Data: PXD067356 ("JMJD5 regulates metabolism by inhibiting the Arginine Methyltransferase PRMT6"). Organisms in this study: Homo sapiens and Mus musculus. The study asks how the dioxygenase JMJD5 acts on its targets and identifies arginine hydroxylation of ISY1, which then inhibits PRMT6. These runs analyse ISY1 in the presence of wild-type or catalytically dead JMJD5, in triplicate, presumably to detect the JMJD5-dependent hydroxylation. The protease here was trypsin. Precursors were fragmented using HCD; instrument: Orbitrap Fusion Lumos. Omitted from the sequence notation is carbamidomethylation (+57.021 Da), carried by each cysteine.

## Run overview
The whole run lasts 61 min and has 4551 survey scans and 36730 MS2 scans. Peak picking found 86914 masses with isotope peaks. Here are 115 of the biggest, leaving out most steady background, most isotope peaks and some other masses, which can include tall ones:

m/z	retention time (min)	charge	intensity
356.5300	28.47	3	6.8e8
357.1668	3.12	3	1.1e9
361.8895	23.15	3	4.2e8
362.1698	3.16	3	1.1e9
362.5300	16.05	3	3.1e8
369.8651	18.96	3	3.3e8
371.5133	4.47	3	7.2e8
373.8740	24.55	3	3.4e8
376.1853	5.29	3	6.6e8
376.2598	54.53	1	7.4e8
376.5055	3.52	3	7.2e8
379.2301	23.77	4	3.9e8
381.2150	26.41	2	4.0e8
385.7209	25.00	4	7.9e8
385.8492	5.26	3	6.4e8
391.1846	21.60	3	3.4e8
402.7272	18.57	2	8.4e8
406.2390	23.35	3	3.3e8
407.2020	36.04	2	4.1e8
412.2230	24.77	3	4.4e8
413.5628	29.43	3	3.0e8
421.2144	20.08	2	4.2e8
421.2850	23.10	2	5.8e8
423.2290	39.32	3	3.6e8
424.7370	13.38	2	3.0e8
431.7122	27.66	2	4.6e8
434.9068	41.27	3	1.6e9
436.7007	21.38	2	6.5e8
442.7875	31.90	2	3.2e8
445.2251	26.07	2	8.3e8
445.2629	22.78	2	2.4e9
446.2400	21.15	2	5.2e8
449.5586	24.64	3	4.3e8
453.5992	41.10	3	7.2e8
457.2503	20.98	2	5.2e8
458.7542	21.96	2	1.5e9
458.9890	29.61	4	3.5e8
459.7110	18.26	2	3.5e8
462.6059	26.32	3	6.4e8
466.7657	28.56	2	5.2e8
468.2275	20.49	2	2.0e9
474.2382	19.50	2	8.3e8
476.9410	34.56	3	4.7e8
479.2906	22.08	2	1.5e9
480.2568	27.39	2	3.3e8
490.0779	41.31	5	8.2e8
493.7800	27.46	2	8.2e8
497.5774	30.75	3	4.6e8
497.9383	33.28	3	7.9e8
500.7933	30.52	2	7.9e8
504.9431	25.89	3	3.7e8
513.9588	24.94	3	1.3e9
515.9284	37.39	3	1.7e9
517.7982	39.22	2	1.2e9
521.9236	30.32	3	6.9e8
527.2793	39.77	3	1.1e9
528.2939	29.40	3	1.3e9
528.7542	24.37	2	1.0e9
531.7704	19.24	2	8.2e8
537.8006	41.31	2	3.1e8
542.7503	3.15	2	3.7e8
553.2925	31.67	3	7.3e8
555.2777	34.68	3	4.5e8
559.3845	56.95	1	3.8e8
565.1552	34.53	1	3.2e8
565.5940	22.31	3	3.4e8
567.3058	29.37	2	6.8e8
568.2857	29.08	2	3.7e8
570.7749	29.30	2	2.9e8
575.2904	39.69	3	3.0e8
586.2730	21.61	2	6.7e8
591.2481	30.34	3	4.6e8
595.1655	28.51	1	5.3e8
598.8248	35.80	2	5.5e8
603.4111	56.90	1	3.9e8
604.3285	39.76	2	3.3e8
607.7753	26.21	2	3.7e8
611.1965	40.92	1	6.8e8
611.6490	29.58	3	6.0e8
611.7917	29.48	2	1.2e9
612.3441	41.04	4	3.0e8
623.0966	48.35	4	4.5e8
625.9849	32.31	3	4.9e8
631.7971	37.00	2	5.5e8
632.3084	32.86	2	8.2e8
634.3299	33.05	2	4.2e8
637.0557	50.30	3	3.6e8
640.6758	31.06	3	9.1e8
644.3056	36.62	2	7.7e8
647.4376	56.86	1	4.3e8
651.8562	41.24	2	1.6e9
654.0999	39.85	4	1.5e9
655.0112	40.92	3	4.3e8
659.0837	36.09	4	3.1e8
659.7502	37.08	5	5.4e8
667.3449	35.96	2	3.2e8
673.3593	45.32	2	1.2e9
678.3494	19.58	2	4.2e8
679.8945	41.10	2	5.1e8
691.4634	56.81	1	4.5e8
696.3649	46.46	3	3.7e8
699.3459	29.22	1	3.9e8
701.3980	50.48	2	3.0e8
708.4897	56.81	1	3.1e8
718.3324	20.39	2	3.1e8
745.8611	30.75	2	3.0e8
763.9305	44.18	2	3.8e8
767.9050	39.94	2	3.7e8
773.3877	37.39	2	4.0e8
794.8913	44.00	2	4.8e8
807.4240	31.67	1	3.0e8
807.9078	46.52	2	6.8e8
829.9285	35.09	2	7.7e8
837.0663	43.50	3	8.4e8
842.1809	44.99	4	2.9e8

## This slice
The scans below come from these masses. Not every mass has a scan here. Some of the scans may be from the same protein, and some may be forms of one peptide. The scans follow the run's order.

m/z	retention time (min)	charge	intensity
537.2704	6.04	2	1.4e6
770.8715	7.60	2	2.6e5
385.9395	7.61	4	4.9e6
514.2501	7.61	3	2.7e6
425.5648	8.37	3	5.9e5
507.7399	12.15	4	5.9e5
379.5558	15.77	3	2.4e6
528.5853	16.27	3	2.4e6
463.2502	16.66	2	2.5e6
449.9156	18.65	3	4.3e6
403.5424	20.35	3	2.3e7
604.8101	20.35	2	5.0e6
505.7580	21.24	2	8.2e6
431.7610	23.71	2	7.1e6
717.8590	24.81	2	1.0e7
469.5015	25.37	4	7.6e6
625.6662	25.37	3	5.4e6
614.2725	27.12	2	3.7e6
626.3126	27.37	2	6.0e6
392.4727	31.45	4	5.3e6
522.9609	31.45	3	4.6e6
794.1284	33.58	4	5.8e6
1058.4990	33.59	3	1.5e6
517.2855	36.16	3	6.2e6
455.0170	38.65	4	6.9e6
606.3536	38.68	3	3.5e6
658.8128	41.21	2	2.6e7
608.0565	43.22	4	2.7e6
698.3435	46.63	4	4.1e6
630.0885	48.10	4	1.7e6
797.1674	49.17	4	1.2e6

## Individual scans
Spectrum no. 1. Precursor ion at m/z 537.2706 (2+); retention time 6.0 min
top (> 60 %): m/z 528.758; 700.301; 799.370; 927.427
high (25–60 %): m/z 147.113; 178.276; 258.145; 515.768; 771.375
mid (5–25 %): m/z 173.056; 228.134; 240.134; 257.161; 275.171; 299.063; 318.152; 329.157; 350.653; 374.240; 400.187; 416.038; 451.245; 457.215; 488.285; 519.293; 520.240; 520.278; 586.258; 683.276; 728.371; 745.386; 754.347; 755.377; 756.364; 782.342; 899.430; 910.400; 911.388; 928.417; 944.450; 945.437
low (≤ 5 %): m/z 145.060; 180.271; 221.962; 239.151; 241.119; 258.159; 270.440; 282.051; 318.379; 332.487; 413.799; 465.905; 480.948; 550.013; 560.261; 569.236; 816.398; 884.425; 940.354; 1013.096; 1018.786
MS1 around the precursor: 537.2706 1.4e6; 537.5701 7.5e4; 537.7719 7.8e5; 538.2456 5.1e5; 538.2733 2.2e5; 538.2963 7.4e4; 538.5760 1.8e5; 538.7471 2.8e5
Peak identities:
ion	m/z
y1	147.11
y2	275.17
y3	374.24
y4	488.29
y6	745.39
y7^2	451.25
b1	173.06
b2	329.16
b3	457.22
b4	586.26
b5	700.30
b5^2	350.65
b6	799.37
b6^2	400.19
b7	927.43
y2-H2O	257.16
y2-NH3	258.15
b4-NH3	569.24
b5-NH3	683.28
b6-NH3	782.34
b7-NH3	910.40
a1	145.06
a6	771.38
a7	899.43
p-NH3^2	528.76
int(VQ)	228.13
Leading candidate: (+43.01)-ERQENVQK
Match probability: 45%
Competing matches: something else - 55%

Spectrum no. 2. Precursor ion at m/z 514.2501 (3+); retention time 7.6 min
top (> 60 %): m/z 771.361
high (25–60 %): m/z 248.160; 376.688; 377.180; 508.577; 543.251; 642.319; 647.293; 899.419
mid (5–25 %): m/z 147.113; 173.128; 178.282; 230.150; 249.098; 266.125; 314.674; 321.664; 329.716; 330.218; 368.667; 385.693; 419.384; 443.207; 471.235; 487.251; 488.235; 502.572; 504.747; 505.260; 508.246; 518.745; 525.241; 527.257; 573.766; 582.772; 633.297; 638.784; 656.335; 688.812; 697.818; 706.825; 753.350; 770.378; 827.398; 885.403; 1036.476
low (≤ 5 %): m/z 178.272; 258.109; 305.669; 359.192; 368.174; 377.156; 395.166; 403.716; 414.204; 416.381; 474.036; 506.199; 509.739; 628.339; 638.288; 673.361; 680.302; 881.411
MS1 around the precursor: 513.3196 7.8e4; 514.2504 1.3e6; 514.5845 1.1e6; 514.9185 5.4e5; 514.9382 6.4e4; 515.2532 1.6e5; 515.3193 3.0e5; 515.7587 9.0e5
Peak identities:
ion	m/z
y1	147.11
y2	248.16
y4	505.26
y5	642.32
y5^2	321.66
y6	770.38
y6^2	385.69
y7	885.40
y7^2	443.21
y12^3	471.24
b5	543.25
b6	656.34
b7	771.36
b8	899.42
b9	1036.48
b9^2	518.75
b10^2	582.77
b11^2	647.29
b12^2	697.82
y2-H2O	230.15
y3-H2O	359.19
y4-H2O	487.25
y4-NH3	488.24
y6-H2O^2	376.69
b5-H2O	525.24
b7-H2O	753.35
b7-H2O^2	377.18
b8-H2O	881.41
b9-H2O^2	509.74
b10-H2O^2	573.77
b11-H2O^2	638.29
b11-NH3^2	638.78
b12-H2O^2	688.81
a6	628.34
p-H2O^3	508.25
p-NH3^3	508.58
int(QE)	258.11
int(QH)	266.13
int(HQE-H2O)	377.16
int(HQE)	395.17
Leading candidate: EERGAIDQHQETK
Match probability: 99%

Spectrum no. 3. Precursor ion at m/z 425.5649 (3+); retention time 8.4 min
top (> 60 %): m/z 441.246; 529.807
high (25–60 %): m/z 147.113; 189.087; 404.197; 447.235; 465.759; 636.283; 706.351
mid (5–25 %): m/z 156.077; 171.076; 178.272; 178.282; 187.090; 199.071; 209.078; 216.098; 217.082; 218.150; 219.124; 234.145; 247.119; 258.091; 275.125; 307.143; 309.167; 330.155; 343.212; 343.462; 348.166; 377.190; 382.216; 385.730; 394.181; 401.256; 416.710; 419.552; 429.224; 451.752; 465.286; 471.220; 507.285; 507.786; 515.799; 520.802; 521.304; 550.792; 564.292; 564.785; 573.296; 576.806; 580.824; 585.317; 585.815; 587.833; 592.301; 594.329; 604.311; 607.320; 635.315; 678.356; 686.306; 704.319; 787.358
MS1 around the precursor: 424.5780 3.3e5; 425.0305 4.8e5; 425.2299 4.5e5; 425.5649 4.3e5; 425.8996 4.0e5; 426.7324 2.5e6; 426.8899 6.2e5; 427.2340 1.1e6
Peak identities:
ion	m/z
y1	147.11
y7^2	401.26
y8^2	465.29
y9^2	529.81
y10^2	594.33
b2	217.08
y9-H2O^2	520.80
y10-H2O^2	585.32
y10-NH3^2	585.82
b2-H2O	199.07
a2	189.09
y9-H2O^2+i	521.30
Leading candidate: SEEQSRLAARK
Match probability: 99%

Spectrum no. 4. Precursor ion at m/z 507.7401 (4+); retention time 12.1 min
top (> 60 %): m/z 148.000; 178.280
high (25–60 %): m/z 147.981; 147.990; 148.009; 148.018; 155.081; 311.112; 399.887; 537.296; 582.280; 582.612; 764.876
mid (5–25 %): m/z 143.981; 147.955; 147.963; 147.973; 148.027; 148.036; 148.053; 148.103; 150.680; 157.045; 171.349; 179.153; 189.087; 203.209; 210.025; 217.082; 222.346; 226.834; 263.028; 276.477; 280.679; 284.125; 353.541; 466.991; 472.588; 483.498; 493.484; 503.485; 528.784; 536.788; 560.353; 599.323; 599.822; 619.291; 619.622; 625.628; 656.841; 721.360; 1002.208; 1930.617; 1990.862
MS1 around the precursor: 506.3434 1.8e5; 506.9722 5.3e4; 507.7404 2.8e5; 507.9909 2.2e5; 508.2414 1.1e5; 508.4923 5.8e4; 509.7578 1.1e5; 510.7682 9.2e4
Peak identities:
ion	m/z
y5	560.35
y5^2	280.68
y11^2	599.32
y11^3	399.89
y12^2	656.84
y13^2	721.36
y14^2	764.88
y16^3	582.28
y18^4	493.48
b2	155.08
b3	284.13
p-NH3^4	503.49
y16^3+i	582.61
y11^2+i	599.82
Leading candidate: GPESESEDHRASGEVRTGK
Match probability: 90%

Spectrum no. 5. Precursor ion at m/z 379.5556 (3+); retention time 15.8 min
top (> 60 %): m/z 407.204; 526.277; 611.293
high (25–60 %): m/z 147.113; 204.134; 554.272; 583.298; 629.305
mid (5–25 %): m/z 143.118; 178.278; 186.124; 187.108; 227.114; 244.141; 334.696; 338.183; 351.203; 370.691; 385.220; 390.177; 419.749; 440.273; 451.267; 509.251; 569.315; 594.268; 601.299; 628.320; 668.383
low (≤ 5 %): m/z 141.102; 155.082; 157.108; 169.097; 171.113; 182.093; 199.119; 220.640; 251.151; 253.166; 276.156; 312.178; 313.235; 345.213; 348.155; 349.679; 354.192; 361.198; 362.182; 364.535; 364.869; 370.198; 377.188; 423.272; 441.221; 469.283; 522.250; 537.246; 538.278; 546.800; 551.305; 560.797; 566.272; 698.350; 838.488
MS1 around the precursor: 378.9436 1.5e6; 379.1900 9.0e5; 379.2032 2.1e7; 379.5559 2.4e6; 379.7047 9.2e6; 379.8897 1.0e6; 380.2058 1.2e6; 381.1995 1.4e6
Peak identities:
ion	m/z
y1	147.11
y3	440.27
y3^2	220.64
y4	569.32
y5	668.38
y5^2	334.70
y7	838.49
y7^2	419.75
y4-H2O	551.31
y4-H2O^2	276.16
b2-H2O	182.09
b4-H2O	338.18
b5-H2O	451.27
Leading candidate: QAVGLVEHRK
Match probability: 99%

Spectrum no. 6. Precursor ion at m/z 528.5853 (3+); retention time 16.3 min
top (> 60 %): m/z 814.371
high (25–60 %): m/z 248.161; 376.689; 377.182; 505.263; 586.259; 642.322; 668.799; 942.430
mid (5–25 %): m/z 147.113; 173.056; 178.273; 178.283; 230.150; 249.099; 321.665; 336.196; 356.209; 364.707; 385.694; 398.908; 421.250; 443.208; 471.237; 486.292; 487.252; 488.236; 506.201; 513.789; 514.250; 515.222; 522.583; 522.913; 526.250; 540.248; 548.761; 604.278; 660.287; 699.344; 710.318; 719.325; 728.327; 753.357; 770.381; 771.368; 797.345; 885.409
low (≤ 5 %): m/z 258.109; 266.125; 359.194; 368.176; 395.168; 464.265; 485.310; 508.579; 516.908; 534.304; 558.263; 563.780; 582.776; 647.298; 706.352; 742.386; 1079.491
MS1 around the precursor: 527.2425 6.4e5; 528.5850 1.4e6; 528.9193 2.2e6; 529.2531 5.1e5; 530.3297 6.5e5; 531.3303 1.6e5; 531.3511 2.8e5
Compared with scan 2, this peptide measures about 43.01 Da heavier. Recurring here: scan 2's y4, y5, y5^2, y6, y6^2, y7, y7^2 and y12^3. Moved by the same mass: that scan's b5 to 586.26, b6 to 699.34, b7 to 814.37, b8 to 942.43, b9 to 1079.49.
Peak identities:
ion	m/z
y1	147.11
y2	248.16
y4	505.26
y5	642.32
y5^2	321.67
y6	770.38
y6^2	385.69
y7	885.41
y7^2	443.21
y10^2	563.78
y12^2	706.35
y12^3	471.24
b1	173.06
b4	515.22
b5	586.26
b6	699.34
b7	814.37
b8	942.43
b9	1079.49
b9^2	540.25
b10^2	604.28
b11^2	668.80
b12^2	719.33
y2-H2O	230.15
y3-H2O	359.19
y4-H2O	487.25
y4-NH3	488.24
y6-NH3	753.36
y6-H2O^2	376.69
y6-NH3^2	377.18
b7-NH3	797.35
b11-NH3^2	660.29
b12-H2O^2	710.32
a5	558.26
p-H2O^3	522.58
p-NH3^3	522.91
int(QE)	258.11
int(QH)	266.13
int(HQE)	395.17
Leading candidate: (+43.01)-EERGAIDQHQETK
Match probability: 90%

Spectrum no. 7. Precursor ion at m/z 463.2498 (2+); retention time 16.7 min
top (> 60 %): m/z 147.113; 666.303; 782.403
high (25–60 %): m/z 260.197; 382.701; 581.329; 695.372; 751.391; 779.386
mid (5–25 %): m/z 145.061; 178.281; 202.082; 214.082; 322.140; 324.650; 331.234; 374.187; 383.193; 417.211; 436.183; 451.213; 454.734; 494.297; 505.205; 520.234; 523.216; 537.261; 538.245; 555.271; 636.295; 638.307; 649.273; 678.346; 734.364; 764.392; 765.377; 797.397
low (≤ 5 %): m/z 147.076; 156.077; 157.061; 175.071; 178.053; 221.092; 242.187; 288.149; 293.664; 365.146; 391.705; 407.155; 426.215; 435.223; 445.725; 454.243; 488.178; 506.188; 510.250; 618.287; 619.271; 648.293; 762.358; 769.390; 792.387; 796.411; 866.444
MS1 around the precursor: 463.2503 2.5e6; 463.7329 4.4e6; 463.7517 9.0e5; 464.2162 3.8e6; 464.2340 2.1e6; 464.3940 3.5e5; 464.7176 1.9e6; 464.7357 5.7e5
Peak identities:
ion	m/z
y1	147.11
y2	260.20
y6	769.39
b2	288.15
b3	451.21
b4	538.25
b5	666.30
b6	779.39
y2-H2O	242.19
b4-H2O	520.23
b5-H2O	648.29
b5-NH3	649.27
b5-H2O^2	324.65
b6-NH3	762.36
a4	510.25
a5	638.31
a6	751.39
p-H2O^2	454.24
p-NH3^2	454.73
Leading candidate: RMYSQLK
Match probability: 99%
Probably co-isolated: GSSNSYAIK, charge 2, m/z 463.73; its peaks: b2 145.06, y3 331.23, y4 494.30, y5 581.33, y6 695.37, y7 782.40

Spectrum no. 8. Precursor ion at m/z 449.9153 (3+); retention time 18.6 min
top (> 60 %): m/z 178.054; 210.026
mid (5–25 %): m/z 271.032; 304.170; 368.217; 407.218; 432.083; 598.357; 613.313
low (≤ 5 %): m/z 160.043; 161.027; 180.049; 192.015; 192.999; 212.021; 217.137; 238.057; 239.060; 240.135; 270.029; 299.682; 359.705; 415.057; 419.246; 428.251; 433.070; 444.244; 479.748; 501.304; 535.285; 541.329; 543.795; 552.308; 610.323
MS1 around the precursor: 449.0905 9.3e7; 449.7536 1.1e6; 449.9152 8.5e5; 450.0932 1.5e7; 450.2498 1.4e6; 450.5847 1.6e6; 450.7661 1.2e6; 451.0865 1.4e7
Peak identities:
ion	m/z
y5^2	368.22
y8^2	552.31
b5	613.31
y5-NH3^2	359.71
y8-NH3^2	543.80
a2	217.14
p-NH3^3	444.24
Leading candidate: MLPRDERRFK
Match probability: 60%
Competing matches: something else - 40%

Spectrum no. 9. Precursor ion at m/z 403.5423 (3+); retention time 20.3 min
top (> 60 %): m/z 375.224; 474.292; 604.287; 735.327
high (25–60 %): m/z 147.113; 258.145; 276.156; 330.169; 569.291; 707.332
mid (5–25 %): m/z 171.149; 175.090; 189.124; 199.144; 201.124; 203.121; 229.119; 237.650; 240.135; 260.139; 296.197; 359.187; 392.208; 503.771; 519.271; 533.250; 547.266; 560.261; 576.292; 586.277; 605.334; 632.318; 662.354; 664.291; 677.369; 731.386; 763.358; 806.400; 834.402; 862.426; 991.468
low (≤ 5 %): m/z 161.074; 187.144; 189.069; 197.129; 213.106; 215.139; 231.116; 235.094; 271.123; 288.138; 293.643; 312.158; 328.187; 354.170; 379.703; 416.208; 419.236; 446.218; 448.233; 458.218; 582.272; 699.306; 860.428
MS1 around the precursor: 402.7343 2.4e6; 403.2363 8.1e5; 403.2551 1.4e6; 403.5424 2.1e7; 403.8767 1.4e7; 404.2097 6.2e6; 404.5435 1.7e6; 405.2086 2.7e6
Peak identities:
ion	m/z
y1	147.11
y2	276.16
y3	375.22
y4	474.29
y4^2	237.65
y5	605.33
y6	662.35
y9^2	503.77
y10^2	569.29
b3	359.19
b4	446.22
b5	547.27
b6	604.29
b7	735.33
b8	834.40
y2-H2O	258.15
b6-H2O	586.28
b6-H2O^2	293.64
a2	175.09
a5	519.27
a6	576.29
a7	707.33
a8	806.40
int(GM-CO)	161.07
int(VV-CO)	171.15
int(GM)	189.07
int(VV)	199.14
int(VE-CO)	201.12
int(MV-CO)	203.12
int(VE)	229.12
int(MV)	231.12
int(GMV)	288.14
int(VVE)	328.19
Leading candidate: AMRSTGMVVEK
Match probability: 99%

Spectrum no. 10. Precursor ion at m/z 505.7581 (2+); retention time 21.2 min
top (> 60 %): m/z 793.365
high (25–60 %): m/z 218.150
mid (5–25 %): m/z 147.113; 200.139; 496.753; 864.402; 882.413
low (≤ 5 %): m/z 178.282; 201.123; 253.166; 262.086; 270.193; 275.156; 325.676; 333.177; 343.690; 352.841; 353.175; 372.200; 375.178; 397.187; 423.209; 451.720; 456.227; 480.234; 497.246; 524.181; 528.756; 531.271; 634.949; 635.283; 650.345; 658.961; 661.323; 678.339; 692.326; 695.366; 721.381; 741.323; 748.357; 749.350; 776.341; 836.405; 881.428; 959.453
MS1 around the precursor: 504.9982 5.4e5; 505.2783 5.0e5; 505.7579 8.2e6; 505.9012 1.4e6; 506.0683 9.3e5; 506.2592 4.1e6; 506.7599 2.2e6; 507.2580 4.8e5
Peak identities:
ion	m/z
y1	147.11
y2	218.15
y3	333.18
y6	741.32
b2	270.19
b4	531.27
b5	678.34
b6	793.37
b6^2	397.19
b7	864.40
y2-H2O	200.14
y2-NH3	201.12
b2-NH3	253.17
b6-NH3	776.34
a5	650.35
a7	836.41
p-H2O^2	496.75
p-NH3^2	497.25
int(TC)	262.09
int(TCFD)	524.18
Leading candidate: LRTCFDAK
Match probability: 99%

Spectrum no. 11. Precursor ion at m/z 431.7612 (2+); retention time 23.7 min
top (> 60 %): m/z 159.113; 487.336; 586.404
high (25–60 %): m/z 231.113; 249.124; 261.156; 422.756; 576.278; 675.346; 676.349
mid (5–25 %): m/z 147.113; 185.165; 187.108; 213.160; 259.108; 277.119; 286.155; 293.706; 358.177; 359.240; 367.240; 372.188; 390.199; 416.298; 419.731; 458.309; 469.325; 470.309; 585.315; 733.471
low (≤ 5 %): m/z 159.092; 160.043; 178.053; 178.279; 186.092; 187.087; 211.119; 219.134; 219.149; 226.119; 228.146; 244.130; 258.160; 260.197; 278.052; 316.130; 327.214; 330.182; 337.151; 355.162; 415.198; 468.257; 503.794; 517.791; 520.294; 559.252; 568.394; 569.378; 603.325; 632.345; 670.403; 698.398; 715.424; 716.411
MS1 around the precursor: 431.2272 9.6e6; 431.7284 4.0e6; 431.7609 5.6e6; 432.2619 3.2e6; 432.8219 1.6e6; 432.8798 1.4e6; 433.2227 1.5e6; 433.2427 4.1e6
Peak identities:
ion	m/z
y1	147.11
y2	260.20
y3	416.30
y4	487.34
y5	586.40
y5^2	293.71
y6	733.47
y6^2	367.24
b2	277.12
b5	603.33
b6	716.41
y4-H2O	469.33
y4-NH3	470.31
y5-NH3	569.38
b2-H2O	259.11
b3-H2O	358.18
b5-H2O	585.32
b6-H2O	698.40
a2	249.12
p-H2O^2	422.76
int(AR)	228.15
int(VAR)	327.21
Leading candidate: EFVARIK
Match probability: 99%

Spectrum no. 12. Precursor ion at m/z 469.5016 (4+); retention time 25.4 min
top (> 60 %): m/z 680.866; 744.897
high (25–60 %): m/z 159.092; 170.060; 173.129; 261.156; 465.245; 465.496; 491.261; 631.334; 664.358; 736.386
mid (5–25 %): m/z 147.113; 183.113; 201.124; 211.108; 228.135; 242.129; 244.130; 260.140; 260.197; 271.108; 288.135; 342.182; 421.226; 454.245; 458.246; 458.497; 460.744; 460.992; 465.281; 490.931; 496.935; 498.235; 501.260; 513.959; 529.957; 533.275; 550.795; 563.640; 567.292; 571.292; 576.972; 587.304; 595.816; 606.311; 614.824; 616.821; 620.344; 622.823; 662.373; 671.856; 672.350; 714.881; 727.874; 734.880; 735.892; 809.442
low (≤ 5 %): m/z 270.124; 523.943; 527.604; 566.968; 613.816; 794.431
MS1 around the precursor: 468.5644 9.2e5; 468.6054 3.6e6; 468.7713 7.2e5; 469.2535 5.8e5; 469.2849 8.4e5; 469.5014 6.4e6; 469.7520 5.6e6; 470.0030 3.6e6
Peak identities:
ion	m/z
y1	147.11
y2	261.16
y10^2	595.82
y11^2	631.33
y11^3	421.23
y12^2	680.87
y12^3	454.25
y13^2	744.90
y13^3	496.94
y14^2	794.43
y14^3	529.96
y15^3	563.64
b2	288.14
y2-NH3	244.13
y10-NH3^2	587.30
y11-NH3^2	622.82
y12-NH3^2	672.35
y13-H2O^2	735.89
y13-NH3^2	736.39
b2-H2O	270.12
b4-NH3	498.24
a2	260.14
p-NH3^4	465.25
int(TV-CO)	173.13
int(TV-H2O)	183.11
int(TV)	201.12
int(VQ)	228.14
Imm-W	159.09
p-NH3^4+i	465.50
Leading candidate: WTVQVASSQRRVTDNK
Match probability: 99%

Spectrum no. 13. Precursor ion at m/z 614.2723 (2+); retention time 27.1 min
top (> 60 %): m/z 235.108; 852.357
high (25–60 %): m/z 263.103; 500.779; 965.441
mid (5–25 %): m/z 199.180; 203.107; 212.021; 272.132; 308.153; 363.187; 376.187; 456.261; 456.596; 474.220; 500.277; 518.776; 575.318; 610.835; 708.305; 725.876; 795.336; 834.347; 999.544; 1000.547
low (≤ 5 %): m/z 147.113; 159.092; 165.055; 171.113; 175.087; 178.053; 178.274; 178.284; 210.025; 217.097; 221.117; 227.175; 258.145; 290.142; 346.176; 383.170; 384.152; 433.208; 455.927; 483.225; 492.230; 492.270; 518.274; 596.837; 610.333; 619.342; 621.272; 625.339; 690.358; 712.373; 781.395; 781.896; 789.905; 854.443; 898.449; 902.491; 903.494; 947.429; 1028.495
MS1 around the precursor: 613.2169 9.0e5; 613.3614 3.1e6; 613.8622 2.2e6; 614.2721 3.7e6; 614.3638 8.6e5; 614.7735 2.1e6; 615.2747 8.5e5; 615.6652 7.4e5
Peak identities:
ion	m/z
y1	147.11
y3	363.19
y4	492.23
y5	621.27
y6	708.31
y7	795.34
y8	852.36
y9	965.44
y9^2	483.23
b2	263.10
b3	376.19
b4	433.21
y2-H2O	258.15
y4-H2O	474.22
y8-H2O	834.35
y9-H2O	947.43
a2	235.11
int(LG)	171.11
Leading candidate: DFLGSSEESEK
Match probability: 99%

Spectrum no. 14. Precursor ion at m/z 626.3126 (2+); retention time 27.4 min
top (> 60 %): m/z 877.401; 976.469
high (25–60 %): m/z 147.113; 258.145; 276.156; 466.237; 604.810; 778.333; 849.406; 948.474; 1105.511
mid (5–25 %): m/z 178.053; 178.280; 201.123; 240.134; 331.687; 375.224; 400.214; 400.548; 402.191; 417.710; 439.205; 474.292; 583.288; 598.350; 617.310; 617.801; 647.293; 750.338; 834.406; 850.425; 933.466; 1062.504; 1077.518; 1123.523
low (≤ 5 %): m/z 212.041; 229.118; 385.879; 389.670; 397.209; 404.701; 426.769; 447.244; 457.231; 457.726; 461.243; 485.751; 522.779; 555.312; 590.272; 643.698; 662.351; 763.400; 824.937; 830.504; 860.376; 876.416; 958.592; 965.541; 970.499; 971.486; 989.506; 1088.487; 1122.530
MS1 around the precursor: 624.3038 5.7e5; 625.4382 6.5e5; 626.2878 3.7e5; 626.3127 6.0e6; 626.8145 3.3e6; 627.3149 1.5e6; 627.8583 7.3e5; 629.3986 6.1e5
Against scan 9, the neutral mass is about 43.01 Da heavier. Shared peaks include that scan's y1, y2, y3, y4 and y6. Moved by the same mass: that scan's b3 to 402.19, b5 to 590.27, b6 to 647.29, b7 to 778.33, b8 to 877.40.
Peak identities:
ion	m/z
y1	147.11
y2	276.16
y3	375.22
y4	474.29
y6	662.35
y7	763.40
b3	402.19
b5	590.27
b6	647.29
b7	778.33
b7^2	389.67
b8	877.40
b8^2	439.21
b9	976.47
b10	1105.51
y2-H2O	258.15
y9-NH3	989.51
b8-NH3	860.38
b10-NH3	1088.49
a7	750.34
a8	849.41
a9	948.47
a10	1077.52
p-H2O^2	617.31
p-NH3^2	617.80
int(VE-CO)	201.12
int(VE)	229.12
Leading candidate: (+43.01)-AMRSTGMVVEK
Match probability: 85%
Competing matches: something else - 15%

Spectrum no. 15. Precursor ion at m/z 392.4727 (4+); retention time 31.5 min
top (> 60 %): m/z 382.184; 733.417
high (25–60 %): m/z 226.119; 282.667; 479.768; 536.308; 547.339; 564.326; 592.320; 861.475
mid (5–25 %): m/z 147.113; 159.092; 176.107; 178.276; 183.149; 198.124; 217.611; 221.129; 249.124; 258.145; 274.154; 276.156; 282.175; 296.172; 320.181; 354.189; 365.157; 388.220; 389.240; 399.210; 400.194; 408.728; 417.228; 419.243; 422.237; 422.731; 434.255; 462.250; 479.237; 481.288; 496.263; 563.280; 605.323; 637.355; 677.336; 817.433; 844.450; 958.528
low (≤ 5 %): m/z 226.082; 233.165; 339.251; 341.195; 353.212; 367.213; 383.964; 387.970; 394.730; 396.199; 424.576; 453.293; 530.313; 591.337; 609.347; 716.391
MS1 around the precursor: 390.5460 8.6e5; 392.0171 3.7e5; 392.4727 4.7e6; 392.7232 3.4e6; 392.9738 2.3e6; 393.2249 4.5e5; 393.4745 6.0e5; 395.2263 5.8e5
Peak identities:
ion	m/z
y1	147.11
y3	434.26
y4	547.34
y5	733.42
y5^2	367.21
y6	861.48
y7	958.53
y7^2	479.77
y7^3	320.18
y8^2	536.31
b3	399.21
b4	496.26
b5	609.35
y3-NH3	417.23
y4-NH3	530.31
y5-NH3	716.39
y6-NH3	844.45
y6-NH3^2	422.73
b2-NH3	226.08
b3-NH3	382.18
b4-NH3	479.24
b5-H2O	591.34
b5-NH3	592.32
b5-H2O^2	296.17
b7-NH3	817.43
b7-H2O^2	408.73
p-H2O^4	387.97
p-NH3^4	388.22
int(PQ-CO)	198.12
int(PQ)	226.12
int(NRPI)	481.29
Imm-W	159.09
Leading candidate: QNRPIPQWIRMK
Match probability: 99%

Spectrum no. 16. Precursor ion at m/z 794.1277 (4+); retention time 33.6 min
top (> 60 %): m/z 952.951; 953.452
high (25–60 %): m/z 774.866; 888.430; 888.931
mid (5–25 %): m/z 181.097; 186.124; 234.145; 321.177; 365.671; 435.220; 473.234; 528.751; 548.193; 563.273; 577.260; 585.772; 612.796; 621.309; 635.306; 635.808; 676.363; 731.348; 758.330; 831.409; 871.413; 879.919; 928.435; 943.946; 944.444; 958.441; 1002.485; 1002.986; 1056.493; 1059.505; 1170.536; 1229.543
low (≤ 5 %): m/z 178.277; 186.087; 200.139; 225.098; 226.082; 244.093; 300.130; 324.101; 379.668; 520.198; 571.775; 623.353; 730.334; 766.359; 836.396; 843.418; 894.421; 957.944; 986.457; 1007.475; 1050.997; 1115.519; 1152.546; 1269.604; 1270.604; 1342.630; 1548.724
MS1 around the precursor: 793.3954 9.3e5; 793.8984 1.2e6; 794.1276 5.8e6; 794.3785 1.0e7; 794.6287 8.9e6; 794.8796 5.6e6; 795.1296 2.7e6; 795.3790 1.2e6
Peak identities:
ion	m/z
y2	234.15
y3	321.18
y4	435.22
y5	563.27
y6	676.36
y12^2	731.35
y13	1548.72
y13^2	774.87
y14^2	831.41
y15^2	888.43
y16^2	952.95
y17^2	1002.49
y18^2	1059.51
b2	324.10
b4	548.19
b6	758.33
b6^2	379.67
b7	871.41
b8	928.44
b9	1056.49
b9^2	528.75
b10	1170.54
b10^2	585.77
b11	1269.60
b11^2	635.31
y13-NH3^2	766.36
y15-NH3^2	879.92
y16-H2O^2	943.95
y16-NH3^2	944.44
y18-NH3^2	1051.00
b10-NH3^2	577.26
a4	520.20
a6	730.33
a7	843.42
int(GQ)	186.09
int(SH)	225.10
int(EN-H2O)	226.08
int(EN)	244.09
int(GQN)	300.13
int(PLLGQN)	623.35
b11^2+i	635.81
y15^2+i	888.93
y16^2+i	953.45
y17^2+i	1002.99
b11+i	1270.60
Leading candidate: YCSHPLLGQNVENISQQEREDIQNSSK
Match probability: 99%

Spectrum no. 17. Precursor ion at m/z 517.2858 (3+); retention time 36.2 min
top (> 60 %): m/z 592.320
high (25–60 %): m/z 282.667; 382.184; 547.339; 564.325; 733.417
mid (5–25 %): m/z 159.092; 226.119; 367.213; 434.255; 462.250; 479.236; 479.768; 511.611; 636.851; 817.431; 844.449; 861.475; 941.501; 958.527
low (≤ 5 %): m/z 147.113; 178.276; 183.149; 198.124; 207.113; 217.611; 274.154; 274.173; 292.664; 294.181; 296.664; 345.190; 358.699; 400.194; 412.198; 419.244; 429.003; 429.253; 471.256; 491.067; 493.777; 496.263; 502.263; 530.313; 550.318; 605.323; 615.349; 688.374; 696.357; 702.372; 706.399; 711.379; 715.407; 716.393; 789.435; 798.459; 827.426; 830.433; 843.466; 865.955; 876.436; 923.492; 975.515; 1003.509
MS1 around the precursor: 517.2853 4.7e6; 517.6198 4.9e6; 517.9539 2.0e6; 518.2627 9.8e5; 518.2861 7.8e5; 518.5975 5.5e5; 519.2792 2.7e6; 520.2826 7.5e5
Relative to scan 15, this peptide measures about 17.03 Da lighter. The peaks in common include that scan's y1, y3, y4, y5, y5^2, y6, y7 and y7^2. Shifted by that mass: scan 15's b3 to 382.18, b4 to 479.24, b5 to 592.32.
Peak identities:
ion	m/z
y1	147.11
y3	434.26
y4	547.34
y4^2	274.17
y5	733.42
y5^2	367.21
y6	861.48
y7	958.53
y7^2	479.77
b3	382.18
b4	479.24
b5	592.32
b5^2	296.66
b6^2	345.19
b7	817.43
b8	1003.51
b8^2	502.26
b10^2	636.85
b11^2	702.37
y4-NH3	530.31
y5-NH3	716.39
y5-NH3^2	358.70
y6-NH3	844.45
y7-NH3	941.50
y7-NH3^2	471.26
a5	564.33
a7	789.44
a8	975.52
p-NH3^3	511.61
int(PQ-CO)	198.12
int(PQ)	226.12
int(PQW)	412.20
Imm-W	159.09
Leading candidate: (-17.03)-QNRPIPQWIRMK
Match probability: 99%

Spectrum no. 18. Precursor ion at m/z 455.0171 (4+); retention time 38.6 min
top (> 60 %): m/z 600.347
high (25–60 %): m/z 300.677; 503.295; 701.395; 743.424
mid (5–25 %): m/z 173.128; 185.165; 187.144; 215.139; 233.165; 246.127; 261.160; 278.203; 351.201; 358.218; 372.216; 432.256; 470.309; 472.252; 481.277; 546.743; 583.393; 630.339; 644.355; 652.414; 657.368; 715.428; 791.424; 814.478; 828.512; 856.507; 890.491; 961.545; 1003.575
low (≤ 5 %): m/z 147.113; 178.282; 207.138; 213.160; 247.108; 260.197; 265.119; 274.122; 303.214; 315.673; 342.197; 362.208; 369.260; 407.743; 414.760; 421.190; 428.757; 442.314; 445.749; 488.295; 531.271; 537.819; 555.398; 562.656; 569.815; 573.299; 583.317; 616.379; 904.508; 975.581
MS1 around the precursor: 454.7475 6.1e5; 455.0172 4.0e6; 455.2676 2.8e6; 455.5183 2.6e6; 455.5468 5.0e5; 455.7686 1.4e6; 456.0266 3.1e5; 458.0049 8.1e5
Peak identities:
ion	m/z
y1	147.11
y2	303.21
y3	432.26
y4	503.30
y5	600.35
y5^2	300.68
y6	701.40
y6^2	351.20
y7	814.48
y7^2	407.74
y8	961.55
y8^2	481.28
y9^2	537.82
b2	213.16
b3	369.26
b4	470.31
b5	583.39
b6	743.42
b6^2	372.22
b7	856.51
b7^2	428.76
b8	1003.58
y5-NH3	583.32
y6-H2O^2	342.20
a2	185.17
a4	442.31
a5	555.40
a6	715.43
a7	828.51
a8	975.58
int(TL-CO)	187.14
int(TL)	215.14
int(LF-CO)	233.17
int(LC-CO)	246.13
int(LF)	261.16
int(LC)	274.12
int(FLT)	362.21
int(CLF)	421.19
int(RTLC)	531.27
Leading candidate: IVRTLCLFLTPAERK
Match probability: 99%

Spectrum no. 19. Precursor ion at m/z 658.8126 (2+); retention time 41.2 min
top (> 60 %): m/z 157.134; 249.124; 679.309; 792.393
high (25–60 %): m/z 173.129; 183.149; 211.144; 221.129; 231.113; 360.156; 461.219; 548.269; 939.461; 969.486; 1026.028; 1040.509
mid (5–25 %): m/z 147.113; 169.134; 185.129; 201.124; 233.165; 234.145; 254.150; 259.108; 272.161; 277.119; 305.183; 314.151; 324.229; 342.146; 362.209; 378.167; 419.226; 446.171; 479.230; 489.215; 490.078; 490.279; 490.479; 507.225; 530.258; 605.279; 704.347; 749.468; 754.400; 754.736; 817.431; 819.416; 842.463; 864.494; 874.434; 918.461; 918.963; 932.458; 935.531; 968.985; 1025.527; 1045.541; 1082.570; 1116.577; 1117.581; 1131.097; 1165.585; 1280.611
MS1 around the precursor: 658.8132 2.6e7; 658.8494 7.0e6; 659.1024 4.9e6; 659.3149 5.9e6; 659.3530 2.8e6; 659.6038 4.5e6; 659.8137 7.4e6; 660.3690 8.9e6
Peak identities:
ion	m/z
y1	147.11
y2	234.15
y3	305.18
y4	419.23
y5	548.27
y6	679.31
y7	792.39
y8	939.46
y9	1040.51
b2	277.12
b3	378.17
y5-H2O	530.26
b2-H2O	259.11
b3-H2O	360.16
b4-H2O	507.23
a2	249.12
int(TFL)	362.21
int(MENA)	446.17
Leading candidate: EFTFLMENASK
Match probability: 99%
Probably co-isolated: SLALDIVDEDVK, charge 2, m/z 658.85; its peaks: b2 201.12, b3 272.16, y5 605.28, y6 704.35, y7 817.43, y8 932.46, y9 1045.54, y10 1116.58

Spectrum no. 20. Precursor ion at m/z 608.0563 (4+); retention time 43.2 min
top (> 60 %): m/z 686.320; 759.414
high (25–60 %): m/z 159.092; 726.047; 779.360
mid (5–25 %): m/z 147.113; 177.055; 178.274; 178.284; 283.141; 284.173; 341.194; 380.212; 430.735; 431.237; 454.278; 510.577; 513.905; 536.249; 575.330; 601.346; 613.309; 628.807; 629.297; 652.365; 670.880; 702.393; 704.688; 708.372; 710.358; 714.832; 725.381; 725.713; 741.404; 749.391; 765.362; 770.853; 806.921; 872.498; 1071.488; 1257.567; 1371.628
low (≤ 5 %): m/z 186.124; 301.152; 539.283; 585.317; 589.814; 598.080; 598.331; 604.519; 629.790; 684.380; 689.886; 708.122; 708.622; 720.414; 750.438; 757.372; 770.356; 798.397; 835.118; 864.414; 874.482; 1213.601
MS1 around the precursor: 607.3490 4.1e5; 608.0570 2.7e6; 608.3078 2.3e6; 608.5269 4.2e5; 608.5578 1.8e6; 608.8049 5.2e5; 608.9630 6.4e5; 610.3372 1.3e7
Peak identities:
ion	m/z
y1	147.11
y2	284.17
y3	341.19
y4	454.28
y5	601.35
y6	702.39
y7	759.41
y7^2	380.21
y8	872.50
y19^3	710.36
b3	301.15
b12^2	628.81
b13	1371.63
b13^2	686.32
b14^2	779.36
b16^2	864.41
y6-H2O	684.38
y7-H2O	741.40
y11-NH3	1213.60
b3-H2O	283.14
b14-H2O^2	770.36
b14-NH3^2	770.85
int(GK)	186.12
Imm-W	159.09
Leading candidate: DGKPMLRQGDTGDWIGTFLGHK
Match probability: 99%

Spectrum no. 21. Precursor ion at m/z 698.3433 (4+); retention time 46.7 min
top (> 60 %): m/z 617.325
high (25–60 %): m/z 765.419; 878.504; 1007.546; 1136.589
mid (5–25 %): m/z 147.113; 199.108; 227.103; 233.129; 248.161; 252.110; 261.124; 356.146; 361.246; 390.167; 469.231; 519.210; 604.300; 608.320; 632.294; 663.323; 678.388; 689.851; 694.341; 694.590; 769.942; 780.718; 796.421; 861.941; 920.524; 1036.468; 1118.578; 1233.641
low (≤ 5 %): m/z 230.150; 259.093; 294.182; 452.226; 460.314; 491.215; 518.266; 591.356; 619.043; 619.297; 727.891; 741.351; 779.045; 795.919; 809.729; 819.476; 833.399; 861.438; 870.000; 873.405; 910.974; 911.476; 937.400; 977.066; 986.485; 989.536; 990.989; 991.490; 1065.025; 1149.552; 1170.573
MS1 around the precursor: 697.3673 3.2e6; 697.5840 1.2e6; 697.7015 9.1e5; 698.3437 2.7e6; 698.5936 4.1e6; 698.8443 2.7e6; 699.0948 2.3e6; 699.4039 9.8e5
Peak identities:
ion	m/z
y1	147.11
y2	294.18
y12^2	795.92
y13^2	861.44
y14^2	910.97
y15^2	990.99
b2	252.11
b4	452.23
b6	663.32
y12^2+i	796.42
y13^2+i	861.94
y14^2+i	911.48
y15^2+i	991.49
Leading candidate: HNLSPNFCVMHLEDRLQELYFK
Match probability: 90%

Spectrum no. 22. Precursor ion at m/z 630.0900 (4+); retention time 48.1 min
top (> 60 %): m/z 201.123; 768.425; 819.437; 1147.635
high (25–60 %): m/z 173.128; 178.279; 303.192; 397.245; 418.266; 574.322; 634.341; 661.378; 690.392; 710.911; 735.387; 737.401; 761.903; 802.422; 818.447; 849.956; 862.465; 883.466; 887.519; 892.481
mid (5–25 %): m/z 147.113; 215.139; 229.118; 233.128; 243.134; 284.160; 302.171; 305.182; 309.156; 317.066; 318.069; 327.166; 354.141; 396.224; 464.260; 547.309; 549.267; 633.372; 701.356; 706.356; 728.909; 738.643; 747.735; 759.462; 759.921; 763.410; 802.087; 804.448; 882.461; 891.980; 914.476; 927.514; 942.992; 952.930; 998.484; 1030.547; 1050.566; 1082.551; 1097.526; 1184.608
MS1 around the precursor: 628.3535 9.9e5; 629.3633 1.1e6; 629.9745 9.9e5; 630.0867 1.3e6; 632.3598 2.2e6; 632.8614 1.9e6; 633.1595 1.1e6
Peak identities:
ion	m/z
y1	147.11
y3	305.18
y4	418.27
y5	547.31
y6	634.34
y7	735.39
y8	882.46
y12^2	661.38
y13^2	710.91
y14^2	768.43
y15^2	849.96
y16^2	914.48
y17^2	942.99
y20^3	747.74
y21^3	802.09
b5	633.37
b6	690.39
b7	819.44
b9	1097.53
b9^2	549.27
b13^2	761.90
b14^2	818.45
b15^2	891.98
y4-NH3^2	201.12
b15-NH3^2	883.47
int(EI-CO)	215.14
int(EI)	243.13
y21^3+i	802.42
b15^2+i	892.48
Leading candidate: LYRSIGEYDVLRGIFTSEIGTK
Match probability: 99%

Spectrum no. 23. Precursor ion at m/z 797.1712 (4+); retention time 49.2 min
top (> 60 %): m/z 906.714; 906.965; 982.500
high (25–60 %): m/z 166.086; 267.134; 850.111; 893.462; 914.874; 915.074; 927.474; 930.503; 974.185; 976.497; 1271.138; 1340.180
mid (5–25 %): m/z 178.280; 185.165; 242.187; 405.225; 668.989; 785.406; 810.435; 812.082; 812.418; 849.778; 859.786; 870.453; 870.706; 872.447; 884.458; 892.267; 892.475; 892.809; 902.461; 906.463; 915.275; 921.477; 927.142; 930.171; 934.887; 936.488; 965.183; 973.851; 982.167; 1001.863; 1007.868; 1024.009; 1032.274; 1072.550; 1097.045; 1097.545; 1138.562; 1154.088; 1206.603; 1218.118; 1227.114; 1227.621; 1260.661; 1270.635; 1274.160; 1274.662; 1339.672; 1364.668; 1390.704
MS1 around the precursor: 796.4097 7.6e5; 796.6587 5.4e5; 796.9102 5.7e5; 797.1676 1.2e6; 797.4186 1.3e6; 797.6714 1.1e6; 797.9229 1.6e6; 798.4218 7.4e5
Peak identities:
ion	m/z
y1	166.09
y2	267.13
y9	1138.56
y18^2	1097.05
y20^2	1227.11
y21^2	1270.64
y25^3	982.17
b2	242.19
b23^3	892.48
b24^3	930.17
b25^3	973.85
y20-H2O^2	1218.12
b23^3+i	892.81
b24^3+i	930.50
y18^2+i	1097.55
y20^2+i	1227.62
y21^2+i	1271.14
Leading candidate: IKPGLHSFIFGRPFYTSVQERDVLMTF
Match probability: 90%

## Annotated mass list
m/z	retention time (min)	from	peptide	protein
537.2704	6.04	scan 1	(+43.01)-ERQENVQK (only a guess)	C9orf72, if the peptide is right
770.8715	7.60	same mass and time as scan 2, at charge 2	EERGAIDQHQETK	FNIP1
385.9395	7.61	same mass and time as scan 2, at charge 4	EERGAIDQHQETK	FNIP1
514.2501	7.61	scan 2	EERGAIDQHQETK	FNIP1
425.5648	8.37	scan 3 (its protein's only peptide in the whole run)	SEEQSRLAARK	TBP (or a close relative) (rests on one peptide)
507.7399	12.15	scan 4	GPESESEDHRASGEVRTGK	PRKDC
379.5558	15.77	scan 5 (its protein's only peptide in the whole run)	QAVGLVEHRK	URI1 (rests on one peptide)
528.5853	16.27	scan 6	(+43.01)-EERGAIDQHQETK	FNIP1
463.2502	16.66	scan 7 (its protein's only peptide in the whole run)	RMYSQLK	DNMBP (rests on one peptide)
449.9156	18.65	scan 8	MLPRDERRFK (uncertain)	RCN1, if the peptide is right
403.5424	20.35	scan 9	AMRSTGMVVEK	FNIP1
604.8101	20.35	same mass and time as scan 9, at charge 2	AMRSTGMVVEK	FNIP1
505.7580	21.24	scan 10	LRTCFDAK	FNIP1
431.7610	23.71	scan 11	EFVARIK	PRKDC
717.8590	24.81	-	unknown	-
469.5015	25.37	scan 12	WTVQVASSQRRVTDNK	FNIP1
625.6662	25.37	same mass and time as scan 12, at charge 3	WTVQVASSQRRVTDNK	FNIP1
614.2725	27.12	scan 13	DFLGSSEESEK	LLGL1
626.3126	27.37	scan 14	(+43.01)-AMRSTGMVVEK	FNIP1
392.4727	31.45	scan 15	QNRPIPQWIRMK	RPL39P5 (or a close relative)
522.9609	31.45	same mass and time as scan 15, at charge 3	QNRPIPQWIRMK	RPL39P5 (or a close relative)
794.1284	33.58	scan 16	YCSHPLLGQNVENISQQEREDIQNSSK	FNIP1
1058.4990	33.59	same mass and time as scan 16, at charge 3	YCSHPLLGQNVENISQQEREDIQNSSK	FNIP1
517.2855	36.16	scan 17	(-17.03)-QNRPIPQWIRMK	RPL39P5 (or a close relative)
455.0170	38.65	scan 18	IVRTLCLFLTPAERK	C9orf72
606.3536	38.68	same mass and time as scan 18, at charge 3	IVRTLCLFLTPAERK	C9orf72
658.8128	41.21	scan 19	EFTFLMENASK	FNIP1
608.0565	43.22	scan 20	DGKPMLRQGDTGDWIGTFLGHK	STRAP
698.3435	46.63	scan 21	HNLSPNFCVMHLEDRLQELYFK	FNIP1
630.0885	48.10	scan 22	LYRSIGEYDVLRGIFTSEIGTK	PRKDC
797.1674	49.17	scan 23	IKPGLHSFIFGRPFYTSVQERDVLMTF	C9orf72

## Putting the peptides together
- Scans 2, 6, 9, 10, 12, 14, 16, 19 and 21: 7 peptides of Folliculin-interacting protein 1 (FNIP1, Q8TF40). These scans cover residues 438-448, 612-638, 670-677, 721-731, 786-798, 1057-1072 and 1096-1117 of its 1166 residues.
- Scans 4, 11 and 22: 3 peptides of DNA-dependent protein kinase catalytic subunit (PRKDC, P78527). These scans cover residues 500-518, 2929-2950 and 3553-3559 of its 4128 residues.
- Scans 18 and 23: 2 peptides of Guanine nucleotide exchange factor C9orf72 (C9orf72, Q96LT7). These scans cover residues 247-261 and 455-481 of its 481 residues. Scan 1 may belong here too.